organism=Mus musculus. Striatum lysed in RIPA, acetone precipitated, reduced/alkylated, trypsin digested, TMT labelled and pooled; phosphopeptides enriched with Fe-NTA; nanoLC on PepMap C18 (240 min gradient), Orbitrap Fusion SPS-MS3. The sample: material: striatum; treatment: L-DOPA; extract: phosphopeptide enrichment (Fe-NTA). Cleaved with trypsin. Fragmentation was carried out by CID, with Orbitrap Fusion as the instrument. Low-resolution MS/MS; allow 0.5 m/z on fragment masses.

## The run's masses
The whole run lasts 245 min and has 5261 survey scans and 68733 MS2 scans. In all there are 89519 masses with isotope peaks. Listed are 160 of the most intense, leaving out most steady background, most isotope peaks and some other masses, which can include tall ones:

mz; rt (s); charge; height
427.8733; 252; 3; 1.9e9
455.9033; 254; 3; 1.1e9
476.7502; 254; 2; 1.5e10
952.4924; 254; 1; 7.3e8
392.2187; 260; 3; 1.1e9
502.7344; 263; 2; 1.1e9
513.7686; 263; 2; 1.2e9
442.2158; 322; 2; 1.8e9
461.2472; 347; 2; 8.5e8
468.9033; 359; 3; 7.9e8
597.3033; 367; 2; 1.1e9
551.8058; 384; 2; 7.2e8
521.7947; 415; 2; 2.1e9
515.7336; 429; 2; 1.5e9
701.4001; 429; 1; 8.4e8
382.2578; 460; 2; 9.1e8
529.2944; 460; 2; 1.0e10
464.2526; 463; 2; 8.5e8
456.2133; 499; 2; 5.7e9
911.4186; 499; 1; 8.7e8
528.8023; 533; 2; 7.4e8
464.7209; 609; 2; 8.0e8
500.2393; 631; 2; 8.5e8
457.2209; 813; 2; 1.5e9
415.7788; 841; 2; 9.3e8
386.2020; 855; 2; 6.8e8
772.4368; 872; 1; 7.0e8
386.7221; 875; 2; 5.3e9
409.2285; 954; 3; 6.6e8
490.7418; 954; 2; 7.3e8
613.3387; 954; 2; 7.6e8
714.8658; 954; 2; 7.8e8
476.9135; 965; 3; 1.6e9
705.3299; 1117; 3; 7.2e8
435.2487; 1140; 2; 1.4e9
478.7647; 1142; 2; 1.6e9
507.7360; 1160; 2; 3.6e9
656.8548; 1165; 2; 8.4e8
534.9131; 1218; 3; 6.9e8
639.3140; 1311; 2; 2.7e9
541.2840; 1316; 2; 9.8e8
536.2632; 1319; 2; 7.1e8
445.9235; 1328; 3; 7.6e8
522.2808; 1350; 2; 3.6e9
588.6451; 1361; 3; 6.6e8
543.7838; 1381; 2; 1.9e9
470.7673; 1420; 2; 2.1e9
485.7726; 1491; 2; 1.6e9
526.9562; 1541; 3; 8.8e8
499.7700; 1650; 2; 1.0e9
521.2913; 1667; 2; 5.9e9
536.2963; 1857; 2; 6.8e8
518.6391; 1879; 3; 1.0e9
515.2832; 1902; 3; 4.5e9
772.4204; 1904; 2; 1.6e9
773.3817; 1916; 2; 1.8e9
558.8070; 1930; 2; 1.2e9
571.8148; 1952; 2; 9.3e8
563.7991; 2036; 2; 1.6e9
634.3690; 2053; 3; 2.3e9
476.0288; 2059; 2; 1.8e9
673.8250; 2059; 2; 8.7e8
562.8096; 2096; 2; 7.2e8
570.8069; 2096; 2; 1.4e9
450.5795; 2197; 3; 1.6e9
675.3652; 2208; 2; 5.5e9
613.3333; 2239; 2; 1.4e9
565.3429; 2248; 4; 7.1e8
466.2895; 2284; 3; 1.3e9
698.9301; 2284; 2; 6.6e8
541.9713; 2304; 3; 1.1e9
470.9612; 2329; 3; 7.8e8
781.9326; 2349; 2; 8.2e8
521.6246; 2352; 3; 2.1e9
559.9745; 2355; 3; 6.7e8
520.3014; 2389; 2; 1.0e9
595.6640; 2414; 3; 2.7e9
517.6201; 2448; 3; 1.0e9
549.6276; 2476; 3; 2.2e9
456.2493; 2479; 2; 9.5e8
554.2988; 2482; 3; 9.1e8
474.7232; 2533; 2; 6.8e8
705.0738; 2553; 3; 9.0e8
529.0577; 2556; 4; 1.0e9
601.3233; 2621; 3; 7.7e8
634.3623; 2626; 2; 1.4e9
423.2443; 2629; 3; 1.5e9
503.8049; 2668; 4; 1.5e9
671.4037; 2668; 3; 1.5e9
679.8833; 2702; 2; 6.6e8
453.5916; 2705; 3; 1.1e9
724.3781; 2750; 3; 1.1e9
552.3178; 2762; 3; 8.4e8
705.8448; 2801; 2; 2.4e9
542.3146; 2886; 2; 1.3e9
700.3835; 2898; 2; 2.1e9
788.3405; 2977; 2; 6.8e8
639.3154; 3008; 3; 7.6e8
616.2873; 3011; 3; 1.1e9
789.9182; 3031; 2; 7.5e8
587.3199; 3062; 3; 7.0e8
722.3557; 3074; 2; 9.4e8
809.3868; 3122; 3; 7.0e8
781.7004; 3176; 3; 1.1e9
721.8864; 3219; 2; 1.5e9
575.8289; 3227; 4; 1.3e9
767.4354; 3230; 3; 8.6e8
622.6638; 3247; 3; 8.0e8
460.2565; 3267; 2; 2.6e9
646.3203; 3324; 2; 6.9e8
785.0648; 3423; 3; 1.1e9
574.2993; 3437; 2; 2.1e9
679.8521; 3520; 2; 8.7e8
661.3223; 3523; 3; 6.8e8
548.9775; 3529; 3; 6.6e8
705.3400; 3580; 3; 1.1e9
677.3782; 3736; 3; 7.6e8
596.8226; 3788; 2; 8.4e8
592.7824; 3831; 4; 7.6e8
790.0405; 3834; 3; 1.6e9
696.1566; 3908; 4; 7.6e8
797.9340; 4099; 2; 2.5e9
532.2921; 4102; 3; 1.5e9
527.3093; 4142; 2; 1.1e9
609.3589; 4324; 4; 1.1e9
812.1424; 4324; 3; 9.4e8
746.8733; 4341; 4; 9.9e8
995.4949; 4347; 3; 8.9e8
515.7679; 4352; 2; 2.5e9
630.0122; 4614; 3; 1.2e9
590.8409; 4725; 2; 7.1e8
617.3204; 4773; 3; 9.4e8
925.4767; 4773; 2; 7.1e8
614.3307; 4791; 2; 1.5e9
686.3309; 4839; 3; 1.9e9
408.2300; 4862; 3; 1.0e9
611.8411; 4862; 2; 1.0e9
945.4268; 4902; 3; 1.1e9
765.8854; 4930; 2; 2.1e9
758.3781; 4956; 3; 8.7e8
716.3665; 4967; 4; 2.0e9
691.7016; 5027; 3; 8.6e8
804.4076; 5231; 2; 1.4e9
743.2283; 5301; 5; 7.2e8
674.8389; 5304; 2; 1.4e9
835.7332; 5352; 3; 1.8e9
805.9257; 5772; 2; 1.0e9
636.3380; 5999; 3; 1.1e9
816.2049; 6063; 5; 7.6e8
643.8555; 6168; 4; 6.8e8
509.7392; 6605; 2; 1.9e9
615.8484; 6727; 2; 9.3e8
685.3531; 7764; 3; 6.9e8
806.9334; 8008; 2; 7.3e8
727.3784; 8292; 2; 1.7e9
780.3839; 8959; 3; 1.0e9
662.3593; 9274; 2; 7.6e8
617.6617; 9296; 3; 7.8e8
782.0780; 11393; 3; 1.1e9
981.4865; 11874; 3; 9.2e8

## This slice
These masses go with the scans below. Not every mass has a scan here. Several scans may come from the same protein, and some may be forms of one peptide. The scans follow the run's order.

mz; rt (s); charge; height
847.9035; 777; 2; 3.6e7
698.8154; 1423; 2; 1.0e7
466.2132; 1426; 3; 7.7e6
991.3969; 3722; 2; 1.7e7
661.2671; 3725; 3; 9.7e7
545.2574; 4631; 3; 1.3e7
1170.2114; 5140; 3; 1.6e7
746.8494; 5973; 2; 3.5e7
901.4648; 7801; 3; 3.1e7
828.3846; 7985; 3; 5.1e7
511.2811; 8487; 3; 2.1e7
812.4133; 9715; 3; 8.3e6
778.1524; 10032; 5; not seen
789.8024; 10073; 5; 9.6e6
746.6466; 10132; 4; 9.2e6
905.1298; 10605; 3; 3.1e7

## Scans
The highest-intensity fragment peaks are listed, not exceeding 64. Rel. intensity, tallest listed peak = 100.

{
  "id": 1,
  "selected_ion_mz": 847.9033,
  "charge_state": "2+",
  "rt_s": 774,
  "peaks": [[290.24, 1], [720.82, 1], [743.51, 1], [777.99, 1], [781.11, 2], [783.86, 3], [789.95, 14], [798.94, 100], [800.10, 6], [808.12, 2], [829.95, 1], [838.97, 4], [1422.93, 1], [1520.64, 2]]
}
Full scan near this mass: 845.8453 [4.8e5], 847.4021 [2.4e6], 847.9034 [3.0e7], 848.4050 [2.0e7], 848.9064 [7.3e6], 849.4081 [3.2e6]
Peaks accounted for: y2 (290.24) | b10 (1520.64) | b3-H3PO4 (743.51) | b10-H3PO4 (1422.93) | precursor-H3PO4++ (798.94) | precursor-H2O++ (838.97)
Top candidate: [TMT6plex]-K[TMT6plex]SS[Phospho]SSSSSEDR (very low, 20%); or [TMT6plex]-K[TMT6plex]S[Phospho]SSSSSSEDR (very low, 15%); or [TMT6plex]-K[TMT6plex]SSSS[Phospho]SSSEDR (very low, 10%); or [TMT6plex]-K[TMT6plex]SSSSS[Phospho]SSEDR (very low, 10%); or something else (low, 45%)
Protein: Serine/threonine-protein kinase B-raf (Braf, P28028), if the peptide is right

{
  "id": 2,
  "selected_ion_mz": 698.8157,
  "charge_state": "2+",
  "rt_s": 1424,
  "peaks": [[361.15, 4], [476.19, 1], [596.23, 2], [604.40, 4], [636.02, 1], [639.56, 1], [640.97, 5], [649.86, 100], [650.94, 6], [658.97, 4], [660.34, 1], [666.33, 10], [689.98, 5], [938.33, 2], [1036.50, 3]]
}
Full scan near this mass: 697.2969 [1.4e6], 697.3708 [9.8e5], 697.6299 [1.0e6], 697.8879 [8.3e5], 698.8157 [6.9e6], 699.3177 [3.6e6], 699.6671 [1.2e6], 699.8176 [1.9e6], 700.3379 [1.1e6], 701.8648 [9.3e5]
Peaks accounted for: y3 (361.15) | b6 (1036.50) | b3-H3PO4 (596.23) | b6-H3PO4 (938.33) | a3 (666.33) | precursor-H3PO4++ (649.86) | precursor-H2O++ (689.98)
Top candidate: [TMT6plex]-HC[Carbamidomethyl]S[Phospho]QVDSVR (fairly high, 90%)
Protein: Src substrate cortactin (Cttn, Q60598)

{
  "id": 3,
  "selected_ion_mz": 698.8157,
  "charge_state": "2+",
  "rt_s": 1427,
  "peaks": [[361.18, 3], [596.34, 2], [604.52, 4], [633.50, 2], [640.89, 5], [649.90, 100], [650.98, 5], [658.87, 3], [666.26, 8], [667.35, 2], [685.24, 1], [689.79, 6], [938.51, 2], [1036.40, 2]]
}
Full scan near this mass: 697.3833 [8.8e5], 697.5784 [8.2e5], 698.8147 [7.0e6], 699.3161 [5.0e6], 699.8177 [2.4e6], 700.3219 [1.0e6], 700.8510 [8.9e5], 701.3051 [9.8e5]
Peaks accounted for: y3 (361.18) | b6 (1036.40) | y6-H2O (685.24) | b3-H3PO4 (596.34) | b6-H3PO4 (938.51) | a3 (666.26) | precursor-H3PO4++ (649.90) | precursor-H2O++ (689.79)
Top candidate: [TMT6plex]-HC[Carbamidomethyl]S[Phospho]QVDSVR (fairly high, 90%)
Protein: Src substrate cortactin (Cttn, Q60598)

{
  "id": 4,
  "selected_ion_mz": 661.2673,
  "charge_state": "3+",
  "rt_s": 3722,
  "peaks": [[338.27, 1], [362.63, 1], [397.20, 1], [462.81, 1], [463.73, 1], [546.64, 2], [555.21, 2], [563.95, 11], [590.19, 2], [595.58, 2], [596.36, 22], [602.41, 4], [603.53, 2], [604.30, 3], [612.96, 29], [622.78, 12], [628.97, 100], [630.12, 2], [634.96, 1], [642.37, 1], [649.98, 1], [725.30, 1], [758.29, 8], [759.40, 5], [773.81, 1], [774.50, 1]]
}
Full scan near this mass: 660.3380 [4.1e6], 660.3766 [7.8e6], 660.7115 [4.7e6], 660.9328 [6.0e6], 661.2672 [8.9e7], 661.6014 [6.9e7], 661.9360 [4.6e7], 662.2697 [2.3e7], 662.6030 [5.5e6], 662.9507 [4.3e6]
Peaks accounted for: y4 (604.30) | y6 (758.29) | b8++ (612.96) | b8-H3PO4++ (563.95) | precursor-H3PO4+++ (628.97) | y6 isotope (759.40)
Top candidate: [TMT6plex]-YHGHS[Phospho]MSDPGVS[Phospho]YR (fairly high, 90%); or [TMT6plex]-YHGHSMS[Phospho]DPGVS[Phospho]YR (very low, 5%)
Protein: Pyruvate dehydrogenase E1 component subunit alpha, somatic form, mitochondrial (Pdha1, P35486)

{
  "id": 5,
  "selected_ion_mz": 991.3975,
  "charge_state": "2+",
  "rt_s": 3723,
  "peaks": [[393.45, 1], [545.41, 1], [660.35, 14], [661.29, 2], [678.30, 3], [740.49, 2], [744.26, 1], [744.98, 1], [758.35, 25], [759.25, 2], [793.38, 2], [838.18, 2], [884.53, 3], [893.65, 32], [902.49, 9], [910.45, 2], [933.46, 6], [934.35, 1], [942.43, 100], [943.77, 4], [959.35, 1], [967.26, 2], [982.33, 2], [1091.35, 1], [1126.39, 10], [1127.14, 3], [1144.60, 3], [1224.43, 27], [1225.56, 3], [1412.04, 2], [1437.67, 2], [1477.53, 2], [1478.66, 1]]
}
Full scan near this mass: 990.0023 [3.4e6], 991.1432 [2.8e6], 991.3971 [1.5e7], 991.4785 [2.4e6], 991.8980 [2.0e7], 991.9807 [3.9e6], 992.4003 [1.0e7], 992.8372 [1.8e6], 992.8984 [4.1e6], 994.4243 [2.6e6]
Peaks accounted for: y6 (758.35) | b8 (1224.43) | y6-H3PO4 (660.35) | b5-H3PO4 (793.38) | b8-H3PO4 (1126.39) | precursor-H3PO4++ (942.43) | y6 isotope (759.25) | b8 isotope (1225.56)
Top candidate: [TMT6plex]-YHGHS[Phospho]MSDPGVS[Phospho]YR (medium, 80%); or [TMT6plex]-YHGHS[Phospho]MSDPGVSY[Phospho]R (very low, 5%); or something else (very low, 15%)
Protein: Pyruvate dehydrogenase E1 component subunit alpha, somatic form, mitochondrial (Pdha1, P35486)

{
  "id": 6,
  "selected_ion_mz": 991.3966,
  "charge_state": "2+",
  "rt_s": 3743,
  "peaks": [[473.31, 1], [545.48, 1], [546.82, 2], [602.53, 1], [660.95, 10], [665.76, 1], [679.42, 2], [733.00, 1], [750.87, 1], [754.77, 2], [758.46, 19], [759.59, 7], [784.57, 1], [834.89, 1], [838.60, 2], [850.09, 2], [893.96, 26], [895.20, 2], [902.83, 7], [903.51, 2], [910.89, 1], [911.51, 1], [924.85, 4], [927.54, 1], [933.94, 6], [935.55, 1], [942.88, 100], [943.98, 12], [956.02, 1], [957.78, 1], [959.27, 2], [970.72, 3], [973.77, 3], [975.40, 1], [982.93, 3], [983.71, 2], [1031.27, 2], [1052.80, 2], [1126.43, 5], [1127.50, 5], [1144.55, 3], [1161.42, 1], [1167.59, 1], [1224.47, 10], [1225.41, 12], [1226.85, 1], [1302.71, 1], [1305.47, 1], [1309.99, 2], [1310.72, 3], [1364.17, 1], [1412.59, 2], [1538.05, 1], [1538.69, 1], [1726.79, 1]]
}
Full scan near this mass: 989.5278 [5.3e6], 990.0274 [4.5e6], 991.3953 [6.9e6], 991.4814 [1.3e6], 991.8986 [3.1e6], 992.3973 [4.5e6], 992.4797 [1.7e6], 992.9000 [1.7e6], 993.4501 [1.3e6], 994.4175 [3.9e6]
Peaks accounted for: y6 (758.46) | b8 (1224.47) | b8-H3PO4 (1126.43) | y5 or b9++ (660.95) | precursor-H3PO4++ (942.88) | y6 isotope (759.59)
Top candidate: [TMT6plex]-YHGHS[Phospho]MSDPGVS[Phospho]YR (very low, 25%); or [TMT6plex]-YHGHS[Phospho]MSDPGVSY[Phospho]R (very low, 15%); or [TMT6plex]-YHGHSMS[Phospho]DPGVS[Phospho]YR (very low, 10%); or [TMT6plex]-YHGHSMS[Phospho]DPGVSY[Phospho]R (very low, 5%); or something else (low, 45%)
Protein: Pyruvate dehydrogenase E1 component subunit alpha, somatic form, mitochondrial (Pdha1, P35486), if the peptide is right

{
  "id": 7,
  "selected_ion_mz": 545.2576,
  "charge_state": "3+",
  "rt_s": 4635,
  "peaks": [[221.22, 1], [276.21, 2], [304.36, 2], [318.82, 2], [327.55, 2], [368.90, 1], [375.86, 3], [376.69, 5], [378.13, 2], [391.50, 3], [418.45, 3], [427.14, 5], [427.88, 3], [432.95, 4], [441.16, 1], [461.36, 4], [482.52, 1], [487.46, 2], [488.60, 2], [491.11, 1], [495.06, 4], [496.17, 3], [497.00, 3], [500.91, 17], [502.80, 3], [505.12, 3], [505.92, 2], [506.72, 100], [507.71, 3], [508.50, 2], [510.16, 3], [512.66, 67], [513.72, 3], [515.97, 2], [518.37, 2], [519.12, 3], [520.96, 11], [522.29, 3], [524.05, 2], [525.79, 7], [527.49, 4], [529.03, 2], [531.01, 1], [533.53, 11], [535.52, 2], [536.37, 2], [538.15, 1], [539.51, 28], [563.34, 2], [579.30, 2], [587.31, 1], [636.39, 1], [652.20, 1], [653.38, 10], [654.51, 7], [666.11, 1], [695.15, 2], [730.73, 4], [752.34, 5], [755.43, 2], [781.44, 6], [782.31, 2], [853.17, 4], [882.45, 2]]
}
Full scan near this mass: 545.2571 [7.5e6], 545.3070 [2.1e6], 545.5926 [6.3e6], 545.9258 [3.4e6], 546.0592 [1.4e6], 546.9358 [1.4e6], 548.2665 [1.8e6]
Peaks accounted for: y6 (752.34) | y6++ (376.69) | y7 (853.17) | y7++ (427.14) | b3 (653.38) | b4 (781.44) | b5 (882.45) | y4-H3PO4 (510.16) | y9-H3PO4++ (515.97) | precursor-H3PO4+++ (512.66) | precursor-H2O+++ (539.51) | b4 isotope (782.31)
Top candidate: [TMT6plex]-YLFQTGSS[Phospho]HER (medium, 80%); or [TMT6plex]-YLFQTGS[Phospho]SHER (very low, 15%)
Protein: Nesprin-1 (Syne1, Q6ZWR6)

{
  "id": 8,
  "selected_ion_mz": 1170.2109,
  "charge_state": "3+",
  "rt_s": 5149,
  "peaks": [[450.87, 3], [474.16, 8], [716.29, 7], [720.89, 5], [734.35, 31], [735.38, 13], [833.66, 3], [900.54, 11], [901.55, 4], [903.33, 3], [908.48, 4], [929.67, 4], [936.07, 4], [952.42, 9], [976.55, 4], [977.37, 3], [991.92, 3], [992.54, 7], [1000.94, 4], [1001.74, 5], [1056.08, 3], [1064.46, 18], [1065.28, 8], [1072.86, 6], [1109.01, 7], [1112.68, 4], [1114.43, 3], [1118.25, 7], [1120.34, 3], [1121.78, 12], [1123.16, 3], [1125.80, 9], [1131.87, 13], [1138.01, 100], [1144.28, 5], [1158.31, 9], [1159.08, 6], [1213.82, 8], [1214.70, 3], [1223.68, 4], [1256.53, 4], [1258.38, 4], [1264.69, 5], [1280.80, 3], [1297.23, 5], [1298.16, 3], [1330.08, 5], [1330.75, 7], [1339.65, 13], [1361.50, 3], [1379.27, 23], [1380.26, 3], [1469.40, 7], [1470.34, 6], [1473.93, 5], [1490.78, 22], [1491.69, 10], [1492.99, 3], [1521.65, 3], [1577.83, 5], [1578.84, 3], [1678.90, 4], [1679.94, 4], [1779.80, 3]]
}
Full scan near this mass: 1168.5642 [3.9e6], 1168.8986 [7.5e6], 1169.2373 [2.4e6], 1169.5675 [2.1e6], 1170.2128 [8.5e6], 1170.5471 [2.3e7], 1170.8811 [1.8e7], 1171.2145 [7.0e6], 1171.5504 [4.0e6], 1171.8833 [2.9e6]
Peaks accounted for: y8 (734.35) | y12 (1064.46) | y14 (1264.69) | y16 (1490.78) | y17 (1577.83) | y18 (1678.90) | y19 (1779.80) | y27++ (1339.65) | b2 (474.16) | b8++ (720.89) | b16++ (1123.16) | y8-H2O (716.29) | y10-NH3 (903.33) | y28-H3PO4++ (1469.40) | b4-H3PO4 (900.54) | b4-H3PO4++ (450.87) | b22-H2O++ (1379.27) | b7-H3PO4 or b18-H2O++ (1213.82) | precursor-H3PO4+++ (1138.01) | y8 isotope (735.38) | b4-H3PO4 isotope (901.55) | y12 isotope (1065.28) | y16 isotope (1491.69) | y17 isotope (1578.84) | y18 isotope (1679.94)
Top candidate: [TMT6plex]-EDK[TMT6plex]S[Phospho]PSEESTTTTSPESISGSVPSSGSSGR (medium, 80%); or [TMT6plex]-EDK[TMT6plex]SPS[Phospho]EESTTTTSPESISGSVPSSGSSGR (very low, 10%)
Protein: UV excision repair protein RAD23 homolog A (Rad23a, P54726)

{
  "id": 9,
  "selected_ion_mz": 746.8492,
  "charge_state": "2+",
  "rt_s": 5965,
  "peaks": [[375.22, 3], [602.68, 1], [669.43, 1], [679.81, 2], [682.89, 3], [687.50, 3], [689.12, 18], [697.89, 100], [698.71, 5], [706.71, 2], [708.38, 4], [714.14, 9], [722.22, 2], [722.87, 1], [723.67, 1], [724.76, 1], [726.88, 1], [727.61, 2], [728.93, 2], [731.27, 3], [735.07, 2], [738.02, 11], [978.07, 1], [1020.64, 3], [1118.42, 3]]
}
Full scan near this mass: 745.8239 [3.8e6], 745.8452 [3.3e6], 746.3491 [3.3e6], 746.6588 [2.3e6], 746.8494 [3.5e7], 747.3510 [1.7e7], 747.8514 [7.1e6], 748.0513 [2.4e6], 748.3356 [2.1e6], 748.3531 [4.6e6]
Peaks accounted for: y3 (375.22) | y6 (708.38) | b8 (1118.42) | b5-H3PO4 (687.50) | b8-H3PO4 (1020.64) | precursor-H3PO4++ (697.89) | precursor-H2O++ (738.02)
Top candidate: [TMT6plex]-TLS[Phospho]SSSMDLSR (very low, 30%); or [TMT6plex]-TLSS[Phospho]SSMDLSR (very low, 25%); or [TMT6plex]-TLSSS[Phospho]SMDLSR (very low, 20%); or [TMT6plex]-T[Phospho]LSSSSMDLSR (very low, 10%)
Protein: Kinesin light chain (Klc2, Q91YS4)

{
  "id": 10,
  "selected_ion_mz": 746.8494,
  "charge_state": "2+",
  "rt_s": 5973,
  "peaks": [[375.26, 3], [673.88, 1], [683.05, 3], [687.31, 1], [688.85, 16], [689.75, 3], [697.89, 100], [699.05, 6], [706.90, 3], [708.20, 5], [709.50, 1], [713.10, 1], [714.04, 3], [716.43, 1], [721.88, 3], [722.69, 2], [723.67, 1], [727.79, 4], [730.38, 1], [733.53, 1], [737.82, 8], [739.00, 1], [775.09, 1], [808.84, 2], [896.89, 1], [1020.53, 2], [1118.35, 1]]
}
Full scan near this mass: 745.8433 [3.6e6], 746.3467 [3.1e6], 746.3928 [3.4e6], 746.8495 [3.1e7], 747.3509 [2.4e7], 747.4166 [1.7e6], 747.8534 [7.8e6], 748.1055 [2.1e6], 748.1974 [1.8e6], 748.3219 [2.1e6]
Peaks accounted for: y3 (375.26) | y6 (708.20) | b8 (1118.35) | b5-H3PO4 (687.31) | b8-H3PO4 (1020.53) | precursor-H3PO4++ (697.89) | precursor-H2O++ (737.82)
Top candidate: [TMT6plex]-TLS[Phospho]SSSMDLSR (very low, 30%); or [TMT6plex]-TLSSS[Phospho]SMDLSR (very low, 25%); or [TMT6plex]-TLSS[Phospho]SSMDLSR (very low, 25%); or [TMT6plex]-T[Phospho]LSSSSMDLSR (very low, 10%); or something else (very low, 10%)
Protein: Kinesin light chain (Klc2, Q91YS4)

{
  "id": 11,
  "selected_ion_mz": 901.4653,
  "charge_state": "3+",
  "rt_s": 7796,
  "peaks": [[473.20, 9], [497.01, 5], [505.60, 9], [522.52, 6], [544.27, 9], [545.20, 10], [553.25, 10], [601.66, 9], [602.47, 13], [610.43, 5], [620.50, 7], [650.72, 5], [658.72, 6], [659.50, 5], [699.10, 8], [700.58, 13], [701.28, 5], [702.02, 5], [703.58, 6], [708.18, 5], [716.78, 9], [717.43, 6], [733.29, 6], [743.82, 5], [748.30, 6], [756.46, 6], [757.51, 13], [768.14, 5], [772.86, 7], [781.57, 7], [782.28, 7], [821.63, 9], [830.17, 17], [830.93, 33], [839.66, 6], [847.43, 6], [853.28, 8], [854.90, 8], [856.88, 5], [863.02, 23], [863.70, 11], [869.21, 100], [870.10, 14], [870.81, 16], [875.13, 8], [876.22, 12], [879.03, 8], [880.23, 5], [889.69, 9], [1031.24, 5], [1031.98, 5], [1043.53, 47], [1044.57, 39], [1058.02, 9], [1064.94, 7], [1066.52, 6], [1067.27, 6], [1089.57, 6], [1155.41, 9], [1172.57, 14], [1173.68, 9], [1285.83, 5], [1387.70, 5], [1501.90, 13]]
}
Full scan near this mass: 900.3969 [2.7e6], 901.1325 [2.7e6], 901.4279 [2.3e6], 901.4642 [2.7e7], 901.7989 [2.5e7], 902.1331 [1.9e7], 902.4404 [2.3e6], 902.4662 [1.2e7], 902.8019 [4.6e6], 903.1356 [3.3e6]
Peaks accounted for: y4 (733.29) | y5 (847.43) | y7 (1043.53) | y8 (1172.57) | y9 (1285.83) | y13++ (876.22) | y16++ (1031.24) | y17++ (1066.52) | b6 (853.28) | b8 (1089.57) | b8++ (545.20) | b9++ (601.66) | b10++ (658.72) | b14++ (879.03) | b3-H3PO4 (473.20) | b4-H3PO4 (544.27) | b12-H3PO4++ (716.78) | b13-H3PO4++ (781.57) | b13-H2O++ (821.63) | b3-H2O or b9-H3PO4++ (553.25) | b14-H3PO4++ or b13++ (830.17) | precursor-H3PO4+++ (869.21) | y7 isotope (1044.57) | y8 isotope (1173.68)
Top candidate: [TMT6plex]-SSS[Phospho]APNVHINTIEPVNIDEK[TMT6plex] (low, 45%); or [TMT6plex]-SS[Phospho]SAPNVHINTIEPVNIDEK[TMT6plex] (very low, 35%); or [TMT6plex]-S[Phospho]SSAPNVHINTIEPVNIDEK[TMT6plex] (very low, 20%)
Protein: a variant or close relative of Serine/threonine-protein kinase B-raf (Braf, P28028)

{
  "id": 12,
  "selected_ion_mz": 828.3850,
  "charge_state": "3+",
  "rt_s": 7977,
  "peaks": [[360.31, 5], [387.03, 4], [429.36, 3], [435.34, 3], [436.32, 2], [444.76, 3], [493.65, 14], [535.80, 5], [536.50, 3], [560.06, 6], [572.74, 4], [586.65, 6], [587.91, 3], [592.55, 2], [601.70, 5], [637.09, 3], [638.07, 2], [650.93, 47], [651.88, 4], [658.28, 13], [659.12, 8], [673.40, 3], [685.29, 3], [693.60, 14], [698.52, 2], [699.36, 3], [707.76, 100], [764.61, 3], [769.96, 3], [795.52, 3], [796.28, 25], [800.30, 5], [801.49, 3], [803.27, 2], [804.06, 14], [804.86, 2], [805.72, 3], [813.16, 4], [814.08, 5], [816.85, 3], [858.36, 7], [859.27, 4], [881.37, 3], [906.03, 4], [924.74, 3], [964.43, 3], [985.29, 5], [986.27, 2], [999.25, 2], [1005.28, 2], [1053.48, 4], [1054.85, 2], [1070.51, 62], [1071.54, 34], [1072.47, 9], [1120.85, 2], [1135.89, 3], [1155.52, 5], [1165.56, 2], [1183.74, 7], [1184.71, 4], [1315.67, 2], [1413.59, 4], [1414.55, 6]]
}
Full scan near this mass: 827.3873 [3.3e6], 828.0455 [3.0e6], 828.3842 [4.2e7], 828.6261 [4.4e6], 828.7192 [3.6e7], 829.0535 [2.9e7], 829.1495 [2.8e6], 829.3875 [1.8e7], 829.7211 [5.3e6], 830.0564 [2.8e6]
Peaks accounted for: y3 (360.31) | y6 (673.40) | y8 (858.36) | y10 (1070.51) | y10++ (535.80) | y11 (1183.74) | b6 (985.29) | b6++ (493.65) | b8++ (650.93) | b9 (1413.59) | b9++ (707.76) | b13++ (906.03) | b8-H3PO4++ (601.70) | b9-H3PO4 (1315.67) | b9-H3PO4++ (658.28) | b11-H3PO4++ (764.61) | b11-H2O++ (804.06) | y8 isotope (859.27) | b6 isotope (986.27) | y10 isotope (1071.54) | y11 isotope (1184.71)
Top candidate: [TMT6plex]-RDSS[Phospho]DDWEIPDGQITVGQR (low, 60%); or [TMT6plex]-RDS[Phospho]SDDWEIPDGQITVGQR (very low, 35%)
Protein: Serine/threonine-protein kinase B-raf (Braf, P28028)

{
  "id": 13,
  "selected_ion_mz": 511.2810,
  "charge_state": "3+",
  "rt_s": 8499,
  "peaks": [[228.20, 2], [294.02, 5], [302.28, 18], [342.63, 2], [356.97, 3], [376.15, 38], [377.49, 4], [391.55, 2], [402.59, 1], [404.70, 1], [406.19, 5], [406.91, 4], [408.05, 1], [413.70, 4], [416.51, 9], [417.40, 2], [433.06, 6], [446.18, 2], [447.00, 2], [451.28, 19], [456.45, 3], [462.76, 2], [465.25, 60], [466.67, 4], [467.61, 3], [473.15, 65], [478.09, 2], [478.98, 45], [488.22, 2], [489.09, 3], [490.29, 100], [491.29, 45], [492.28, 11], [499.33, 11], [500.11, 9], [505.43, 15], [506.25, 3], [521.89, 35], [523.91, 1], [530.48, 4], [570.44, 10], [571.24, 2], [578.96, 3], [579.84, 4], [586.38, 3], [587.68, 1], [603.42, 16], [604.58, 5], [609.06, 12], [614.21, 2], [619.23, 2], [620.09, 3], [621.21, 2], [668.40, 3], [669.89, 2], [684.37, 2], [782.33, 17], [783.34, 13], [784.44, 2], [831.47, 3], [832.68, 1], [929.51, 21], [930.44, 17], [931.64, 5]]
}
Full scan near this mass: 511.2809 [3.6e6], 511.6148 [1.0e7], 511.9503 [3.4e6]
Peaks accounted for: y1 (376.15) | y2 (490.29) | y3 (603.42) | y3++ (302.28) | b4 (668.40) | b5 (782.33) | b6 (929.51) | b6++ (465.25) | b7++ (521.89) | b8++ (578.96) | y3-NH3 (586.38) | b5-H3PO4 (684.37) | b6-H3PO4 (831.47) | b6-H3PO4++ (416.51) | precursor-H3PO4+++ (478.98) | precursor-H2O+++ (505.43) | y2 isotope (491.29) | y3 isotope (604.58)
Top candidate: [TMT6plex]-ASS[Phospho]LNFLNK[TMT6plex] (medium, 75%); or [TMT6plex]-AS[Phospho]SLNFLNK[TMT6plex] (very low, 25%)
Protein: Kinesin light chain (Klc2, Q91YS4)

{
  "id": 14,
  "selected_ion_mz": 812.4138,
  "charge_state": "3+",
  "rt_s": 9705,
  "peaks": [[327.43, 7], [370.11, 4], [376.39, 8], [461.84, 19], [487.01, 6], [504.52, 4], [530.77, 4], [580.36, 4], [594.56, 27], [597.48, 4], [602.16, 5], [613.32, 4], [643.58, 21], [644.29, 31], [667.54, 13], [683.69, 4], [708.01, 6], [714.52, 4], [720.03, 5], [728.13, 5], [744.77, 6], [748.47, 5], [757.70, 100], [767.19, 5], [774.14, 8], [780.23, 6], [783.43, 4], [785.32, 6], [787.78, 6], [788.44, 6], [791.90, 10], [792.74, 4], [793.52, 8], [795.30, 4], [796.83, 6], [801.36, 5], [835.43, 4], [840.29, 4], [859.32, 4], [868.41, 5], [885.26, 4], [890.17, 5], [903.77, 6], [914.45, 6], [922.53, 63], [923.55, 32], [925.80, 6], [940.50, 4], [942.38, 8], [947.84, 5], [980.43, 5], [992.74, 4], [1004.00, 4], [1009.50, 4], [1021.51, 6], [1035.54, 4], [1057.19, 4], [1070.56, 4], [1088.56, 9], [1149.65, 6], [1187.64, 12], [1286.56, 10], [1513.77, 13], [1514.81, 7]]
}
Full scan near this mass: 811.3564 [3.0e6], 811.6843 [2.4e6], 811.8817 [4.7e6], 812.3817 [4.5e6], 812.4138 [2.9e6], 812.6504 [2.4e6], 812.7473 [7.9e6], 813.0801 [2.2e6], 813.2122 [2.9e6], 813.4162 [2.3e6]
Peaks accounted for: y1 (376.39) | y2 (504.52) | y3 (667.54) | y6 (922.53) | y6++ (461.84) | y8 (1149.65) | b7 (1088.56) | b8 (1187.64) | b8++ (594.56) | b9 (1286.56) | b9++ (644.29) | b10++ (708.01) | b11 (1513.77) | b11++ (757.70) | b6-NH3 (942.38) | b7-H2O (1070.56) | y6 isotope (923.55) | b11 isotope (1514.81)
Top candidate: [TMT6plex]-NAS[Phospho]TFEEVVQVPSAYQK[TMT6plex] (low, 60%); or [TMT6plex]-NAST[Phospho]FEEVVQVPSAYQK[TMT6plex] (low, 40%)
Protein: Src substrate cortactin (Cttn, Q60598)

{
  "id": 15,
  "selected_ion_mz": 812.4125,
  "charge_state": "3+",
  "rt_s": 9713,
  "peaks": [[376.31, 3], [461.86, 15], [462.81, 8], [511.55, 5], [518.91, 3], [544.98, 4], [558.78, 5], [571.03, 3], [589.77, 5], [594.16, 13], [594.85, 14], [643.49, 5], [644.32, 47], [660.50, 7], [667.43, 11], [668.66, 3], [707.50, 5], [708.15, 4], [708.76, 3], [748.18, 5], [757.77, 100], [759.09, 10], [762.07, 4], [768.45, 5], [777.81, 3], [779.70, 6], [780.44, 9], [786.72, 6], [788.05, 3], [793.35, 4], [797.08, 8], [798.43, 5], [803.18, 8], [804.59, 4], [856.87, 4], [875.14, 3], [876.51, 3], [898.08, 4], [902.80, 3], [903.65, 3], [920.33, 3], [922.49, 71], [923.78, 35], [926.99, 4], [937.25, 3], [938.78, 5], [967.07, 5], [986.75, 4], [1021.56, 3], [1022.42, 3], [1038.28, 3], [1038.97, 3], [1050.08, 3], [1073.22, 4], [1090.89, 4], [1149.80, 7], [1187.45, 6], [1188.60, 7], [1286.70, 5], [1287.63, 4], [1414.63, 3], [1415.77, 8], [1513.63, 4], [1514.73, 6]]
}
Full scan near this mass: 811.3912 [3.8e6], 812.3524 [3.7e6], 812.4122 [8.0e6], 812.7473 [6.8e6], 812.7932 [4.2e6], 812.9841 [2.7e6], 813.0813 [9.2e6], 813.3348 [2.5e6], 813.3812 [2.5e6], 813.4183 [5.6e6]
Peaks accounted for: y1 (376.31) | y3 (667.43) | y6 (922.49) | y6++ (461.86) | y8 (1149.80) | y12++ (803.18) | b8 (1187.45) | b8++ (594.16) | b9 (1286.70) | b10 (1414.63) | b11 (1513.63) | b11++ (757.77) | b9-H3PO4 (1188.60) | b11-H3PO4 (1415.77) | b12-H2O++ (797.08) | b9 isotope (1287.63)
Top candidate: [TMT6plex]-NAS[Phospho]TFEEVVQVPSAYQK[TMT6plex] (low, 55%); or [TMT6plex]-NAST[Phospho]FEEVVQVPSAYQK[TMT6plex] (low, 40%)
Protein: Src substrate cortactin (Cttn, Q60598)

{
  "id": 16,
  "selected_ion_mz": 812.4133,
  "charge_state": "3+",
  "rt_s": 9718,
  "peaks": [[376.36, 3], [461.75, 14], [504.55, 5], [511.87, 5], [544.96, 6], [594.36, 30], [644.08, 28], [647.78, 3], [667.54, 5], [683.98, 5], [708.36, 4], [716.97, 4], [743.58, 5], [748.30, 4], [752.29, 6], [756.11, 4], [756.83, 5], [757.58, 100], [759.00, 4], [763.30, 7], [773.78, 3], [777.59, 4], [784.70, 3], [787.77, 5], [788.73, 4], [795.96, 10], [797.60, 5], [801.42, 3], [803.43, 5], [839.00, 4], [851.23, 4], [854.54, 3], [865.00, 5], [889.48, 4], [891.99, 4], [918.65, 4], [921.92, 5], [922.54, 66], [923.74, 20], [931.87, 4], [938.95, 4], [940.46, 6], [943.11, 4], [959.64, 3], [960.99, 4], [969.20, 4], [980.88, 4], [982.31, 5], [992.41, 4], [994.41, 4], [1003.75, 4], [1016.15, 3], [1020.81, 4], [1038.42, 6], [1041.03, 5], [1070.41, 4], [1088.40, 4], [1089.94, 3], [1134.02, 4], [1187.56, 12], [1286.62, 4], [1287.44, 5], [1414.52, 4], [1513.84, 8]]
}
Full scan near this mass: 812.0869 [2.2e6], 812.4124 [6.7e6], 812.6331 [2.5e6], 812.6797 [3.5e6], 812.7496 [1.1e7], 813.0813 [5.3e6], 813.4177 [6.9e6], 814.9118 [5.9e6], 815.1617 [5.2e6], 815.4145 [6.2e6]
Peaks accounted for: y1 (376.36) | y2 (504.55) | y3 (667.54) | y6 (922.54) | y6++ (461.75) | b6 (959.64) | b8 (1187.56) | b8++ (594.36) | b9 (1286.62) | b9++ (644.08) | b11 (1513.84) | b11++ (757.58) | y7-H2O (1003.75) | y6 isotope (923.74)
Top candidate: [TMT6plex]-NAS[Phospho]TFEEVVQVPSAYQK[TMT6plex] (low, 55%); or [TMT6plex]-NAST[Phospho]FEEVVQVPSAYQK[TMT6plex] (low, 40%)
Protein: Src substrate cortactin (Cttn, Q60598)

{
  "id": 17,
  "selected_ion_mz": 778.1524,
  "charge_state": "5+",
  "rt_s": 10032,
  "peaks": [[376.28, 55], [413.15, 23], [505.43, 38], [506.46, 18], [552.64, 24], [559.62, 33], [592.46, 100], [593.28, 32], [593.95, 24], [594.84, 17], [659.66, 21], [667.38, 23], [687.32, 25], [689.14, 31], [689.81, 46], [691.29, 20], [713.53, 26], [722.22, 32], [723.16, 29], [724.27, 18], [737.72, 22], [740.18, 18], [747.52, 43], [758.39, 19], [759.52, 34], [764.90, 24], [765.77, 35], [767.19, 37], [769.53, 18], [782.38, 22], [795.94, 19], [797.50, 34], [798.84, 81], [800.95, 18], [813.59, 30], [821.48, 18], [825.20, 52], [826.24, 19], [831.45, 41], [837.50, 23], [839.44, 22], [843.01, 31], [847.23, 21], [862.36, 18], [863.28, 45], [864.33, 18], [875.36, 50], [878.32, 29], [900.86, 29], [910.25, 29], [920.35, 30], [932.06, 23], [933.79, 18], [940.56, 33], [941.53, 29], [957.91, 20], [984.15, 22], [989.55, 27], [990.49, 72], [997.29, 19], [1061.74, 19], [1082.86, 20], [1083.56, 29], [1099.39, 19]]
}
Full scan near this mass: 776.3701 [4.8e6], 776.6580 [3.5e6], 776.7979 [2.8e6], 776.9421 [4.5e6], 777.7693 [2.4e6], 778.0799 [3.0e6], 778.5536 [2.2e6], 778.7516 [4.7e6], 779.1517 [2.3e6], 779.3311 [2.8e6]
Peaks accounted for: y1 (376.28) | y2 (505.43) | y3 (592.46) | y4 (691.29) | y6 (920.35) | y11++ (747.52) | b8 (990.49) | b17++ (932.06) | b18++ (989.55) | b19++ (1082.86) | b18-H3PO4++ (940.56) | y3 isotope (593.28)
Top candidate: [TMT6plex]-ASAGHAVS[Phospho]ITQDDGGADDWETDPDFVNDVSEK[TMT6plex] (very low, 35%); or [TMT6plex]-ASAGHAVSIT[Phospho]QDDGGADDWETDPDFVNDVSEK[TMT6plex] (very low, 25%); or [TMT6plex]-AS[Phospho]AGHAVSITQDDGGADDWETDPDFVNDVSEK[TMT6plex] (very low, 25%); or something else (very low, 15%)
Protein: Src substrate cortactin (Cttn, Q60598)

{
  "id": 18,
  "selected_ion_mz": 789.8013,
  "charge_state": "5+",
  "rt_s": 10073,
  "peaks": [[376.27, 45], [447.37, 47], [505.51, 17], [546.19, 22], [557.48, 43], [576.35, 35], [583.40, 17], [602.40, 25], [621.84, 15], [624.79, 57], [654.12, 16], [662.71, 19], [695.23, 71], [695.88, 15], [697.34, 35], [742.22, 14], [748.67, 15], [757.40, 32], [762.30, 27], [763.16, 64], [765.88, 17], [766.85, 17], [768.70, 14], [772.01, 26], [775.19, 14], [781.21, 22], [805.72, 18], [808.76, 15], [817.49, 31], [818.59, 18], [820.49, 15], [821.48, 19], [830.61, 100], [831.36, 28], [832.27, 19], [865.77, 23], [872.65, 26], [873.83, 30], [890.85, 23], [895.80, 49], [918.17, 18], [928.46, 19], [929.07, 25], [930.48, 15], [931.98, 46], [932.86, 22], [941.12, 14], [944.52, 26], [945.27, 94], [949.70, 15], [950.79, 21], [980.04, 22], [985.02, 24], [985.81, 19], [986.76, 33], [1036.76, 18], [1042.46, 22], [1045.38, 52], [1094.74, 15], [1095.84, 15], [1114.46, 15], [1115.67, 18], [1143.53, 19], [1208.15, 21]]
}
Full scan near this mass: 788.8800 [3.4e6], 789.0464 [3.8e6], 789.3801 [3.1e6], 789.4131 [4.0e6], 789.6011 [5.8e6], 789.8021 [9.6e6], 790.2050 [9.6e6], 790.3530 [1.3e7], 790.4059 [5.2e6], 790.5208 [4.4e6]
Peaks accounted for: y1 (376.27) | y2 (447.37) | y3 (576.35) | y5 (817.49) | y6 (930.48) | b9 (1042.46) | b17++ (941.12) | y8-NH3 (1115.67) | b8-NH3 (928.46) | b17-H2O++ (931.98) | y5 isotope (818.59)
Top candidate: [TMT6plex]-GVAASTNDPEAAHAMLDSARDVMEGSAMLIQEAK[TMT6plex] (fairly high, 85%); or something else (very low, 15%)

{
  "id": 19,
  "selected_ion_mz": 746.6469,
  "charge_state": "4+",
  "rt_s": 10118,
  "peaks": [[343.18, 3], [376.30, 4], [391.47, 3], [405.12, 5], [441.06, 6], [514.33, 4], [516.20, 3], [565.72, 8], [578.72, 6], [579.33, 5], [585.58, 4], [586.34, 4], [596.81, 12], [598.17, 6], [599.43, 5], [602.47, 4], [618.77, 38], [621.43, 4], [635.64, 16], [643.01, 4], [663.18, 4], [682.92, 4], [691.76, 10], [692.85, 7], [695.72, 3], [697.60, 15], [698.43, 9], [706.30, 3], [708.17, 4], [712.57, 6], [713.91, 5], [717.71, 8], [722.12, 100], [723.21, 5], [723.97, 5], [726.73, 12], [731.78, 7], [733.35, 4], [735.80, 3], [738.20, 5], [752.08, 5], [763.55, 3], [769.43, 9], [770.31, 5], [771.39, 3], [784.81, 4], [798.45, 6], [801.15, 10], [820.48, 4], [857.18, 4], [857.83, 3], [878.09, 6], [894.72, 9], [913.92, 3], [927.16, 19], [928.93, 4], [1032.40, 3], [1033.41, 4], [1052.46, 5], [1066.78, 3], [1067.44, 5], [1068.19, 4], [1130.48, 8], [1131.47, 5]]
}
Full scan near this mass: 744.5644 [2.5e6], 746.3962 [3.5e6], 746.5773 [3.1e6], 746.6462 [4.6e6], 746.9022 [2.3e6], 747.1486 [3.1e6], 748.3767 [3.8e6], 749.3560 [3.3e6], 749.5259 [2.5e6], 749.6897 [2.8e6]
Peaks accounted for: y3 (343.18) | y7 (769.43) | y9 (1033.41) | y10 (1130.48) | y12++ (801.15) | b9++ (635.64) | b10++ (691.76) | b12++ (927.16) | b12+++ (618.77) | b9-H3PO4++ (586.34) | b10-H3PO4++ (643.01) | b12-H3PO4++ (878.09) | precursor-H3PO4++++ (722.12) | y7 isotope (770.31) | y10 isotope (1131.47)
Top candidate: [TMT6plex]-RAS[Phospho]GQAFELILK[TMT6plex]PPS[Phospho]PISEAPR picked at isotope +1 (fairly high, 90%); or [TMT6plex]-RAS[Phospho]GQAFELILK[TMT6plex]PPSPIS[Phospho]EAPR picked at isotope +1 (very low, 5%)
Protein: Stathmin-2 (Stmn2, P55821)

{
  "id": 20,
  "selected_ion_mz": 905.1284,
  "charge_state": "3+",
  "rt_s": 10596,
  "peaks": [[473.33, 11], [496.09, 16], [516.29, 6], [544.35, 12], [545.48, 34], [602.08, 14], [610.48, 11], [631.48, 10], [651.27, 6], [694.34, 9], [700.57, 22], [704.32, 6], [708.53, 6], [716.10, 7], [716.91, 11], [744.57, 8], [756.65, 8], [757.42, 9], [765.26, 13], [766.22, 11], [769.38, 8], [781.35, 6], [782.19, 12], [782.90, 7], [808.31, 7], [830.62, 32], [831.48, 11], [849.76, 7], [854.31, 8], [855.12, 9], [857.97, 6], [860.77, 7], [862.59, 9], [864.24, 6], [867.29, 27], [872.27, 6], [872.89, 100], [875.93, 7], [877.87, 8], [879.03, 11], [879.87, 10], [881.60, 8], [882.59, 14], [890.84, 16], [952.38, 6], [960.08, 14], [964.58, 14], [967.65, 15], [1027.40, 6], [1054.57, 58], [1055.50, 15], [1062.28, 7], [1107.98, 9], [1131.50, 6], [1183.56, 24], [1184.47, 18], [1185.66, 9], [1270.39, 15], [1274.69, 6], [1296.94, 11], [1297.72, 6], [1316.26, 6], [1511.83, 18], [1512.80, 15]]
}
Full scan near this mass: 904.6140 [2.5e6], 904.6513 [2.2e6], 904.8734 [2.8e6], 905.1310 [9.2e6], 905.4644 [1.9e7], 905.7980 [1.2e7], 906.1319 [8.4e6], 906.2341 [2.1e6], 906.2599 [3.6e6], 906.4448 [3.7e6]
Peaks accounted for: y4 (516.29) | y5 (631.48) | y6 (744.57) | y9 (1054.57) | y10 (1183.56) | y11 (1296.94) | y13 (1511.83) | y13++ (756.65) | y15++ (881.60) | b7 (952.38) | b8++ (545.48) | b9++ (602.08) | b13++ (830.62) | b14++ (879.03) | b21++ (1270.39) | b3-H3PO4 (473.33) | b4-H3PO4 (544.35) | b7-H3PO4 (854.31) | b11-H2O++ (700.57) | b12-H3PO4++ (716.91) | b13-H3PO4++ (781.35) | b19-H3PO4++ (1107.98) | precursor-H3PO4+++ (872.89) | y9 isotope (1055.50) | y10 isotope (1184.47) | y13 isotope (1512.80)
Top candidate: [TMT6plex]-SSS[Phospho]APNVHINTIEPVNIDDLIR (low, 45%); or [TMT6plex]-SS[Phospho]SAPNVHINTIEPVNIDDLIR (very low, 30%); or [TMT6plex]-S[Phospho]SSAPNVHINTIEPVNIDDLIR (very low, 25%)
Protein: Serine/threonine-protein kinase B-raf (Braf, P28028)

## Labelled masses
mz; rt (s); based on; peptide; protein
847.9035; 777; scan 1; [TMT6plex]-K[TMT6plex]SS[Phospho]SSSSSEDR (only a guess); Braf, if the peptide is right
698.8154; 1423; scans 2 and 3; [TMT6plex]-HC[Carbamidomethyl]S[Phospho]QVDSVR; Cttn
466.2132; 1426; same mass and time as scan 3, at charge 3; [TMT6plex]-HC[Carbamidomethyl]S[Phospho]QVDSVR; Cttn
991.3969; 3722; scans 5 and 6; [TMT6plex]-YHGHS[Phospho]MSDPGVS[Phospho]YR (site uncertain); Pdha1
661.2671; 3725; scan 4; [TMT6plex]-YHGHS[Phospho]MSDPGVS[Phospho]YR (site uncertain); Pdha1
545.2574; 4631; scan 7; [TMT6plex]-YLFQTGSS[Phospho]HER (site uncertain); Syne1
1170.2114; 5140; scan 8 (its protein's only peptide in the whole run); [TMT6plex]-EDK[TMT6plex]S[Phospho]PSEESTTTTSPESISGSVPSSGSSGR (site uncertain); Rad23a (rests on one peptide)
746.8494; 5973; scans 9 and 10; [TMT6plex]-TLS[Phospho]SSSMDLSR (site uncertain); Klc2
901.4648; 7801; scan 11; [TMT6plex]-SSS[Phospho]APNVHINTIEPVNIDEK[TMT6plex] (site uncertain); a variant or close relative of Braf
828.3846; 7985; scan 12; [TMT6plex]-RDSS[Phospho]DDWEIPDGQITVGQR (site uncertain); Braf
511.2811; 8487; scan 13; [TMT6plex]-ASS[Phospho]LNFLNK[TMT6plex] (site uncertain); Klc2
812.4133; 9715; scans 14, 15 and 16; [TMT6plex]-NAS[Phospho]TFEEVVQVPSAYQK[TMT6plex] (site uncertain); Cttn
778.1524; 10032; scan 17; [TMT6plex]-ASAGHAVS[Phospho]ITQDDGGADDWETDPDFVNDVSEK[TMT6plex] (site uncertain); Cttn
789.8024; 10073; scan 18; [TMT6plex]-GVAASTNDPEAAHAMLDSARDVMEGSAMLIQEAK[TMT6plex]; -
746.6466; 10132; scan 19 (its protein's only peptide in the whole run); [TMT6plex]-RAS[Phospho]GQAFELILK[TMT6plex]PPS[Phospho]PISEAPR picked at isotope +1 (site uncertain); Stmn2 (rests on one peptide)
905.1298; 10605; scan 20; [TMT6plex]-SSS[Phospho]APNVHINTIEPVNIDDLIR (site uncertain); Braf

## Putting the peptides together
- Scans 2, 3, 14, 15, 16 and 17: 3 peptides of Src substrate cortactin (Cttn, Q60598). These scans cover residues 4-35, 111-119 and 320-336 of its 546 residues.
- Scans 9, 10 and 13: 2 peptides of Kinesin light chain (Klc2, Q91YS4). These scans cover residues 577-585 and 603-613 of its 619 residues.
- Scans 11, 12 and 20: 3 peptides of Serine/threonine-protein kinase B-raf (Braf, P28028) or of its close relatives. Scan 1 may belong here too.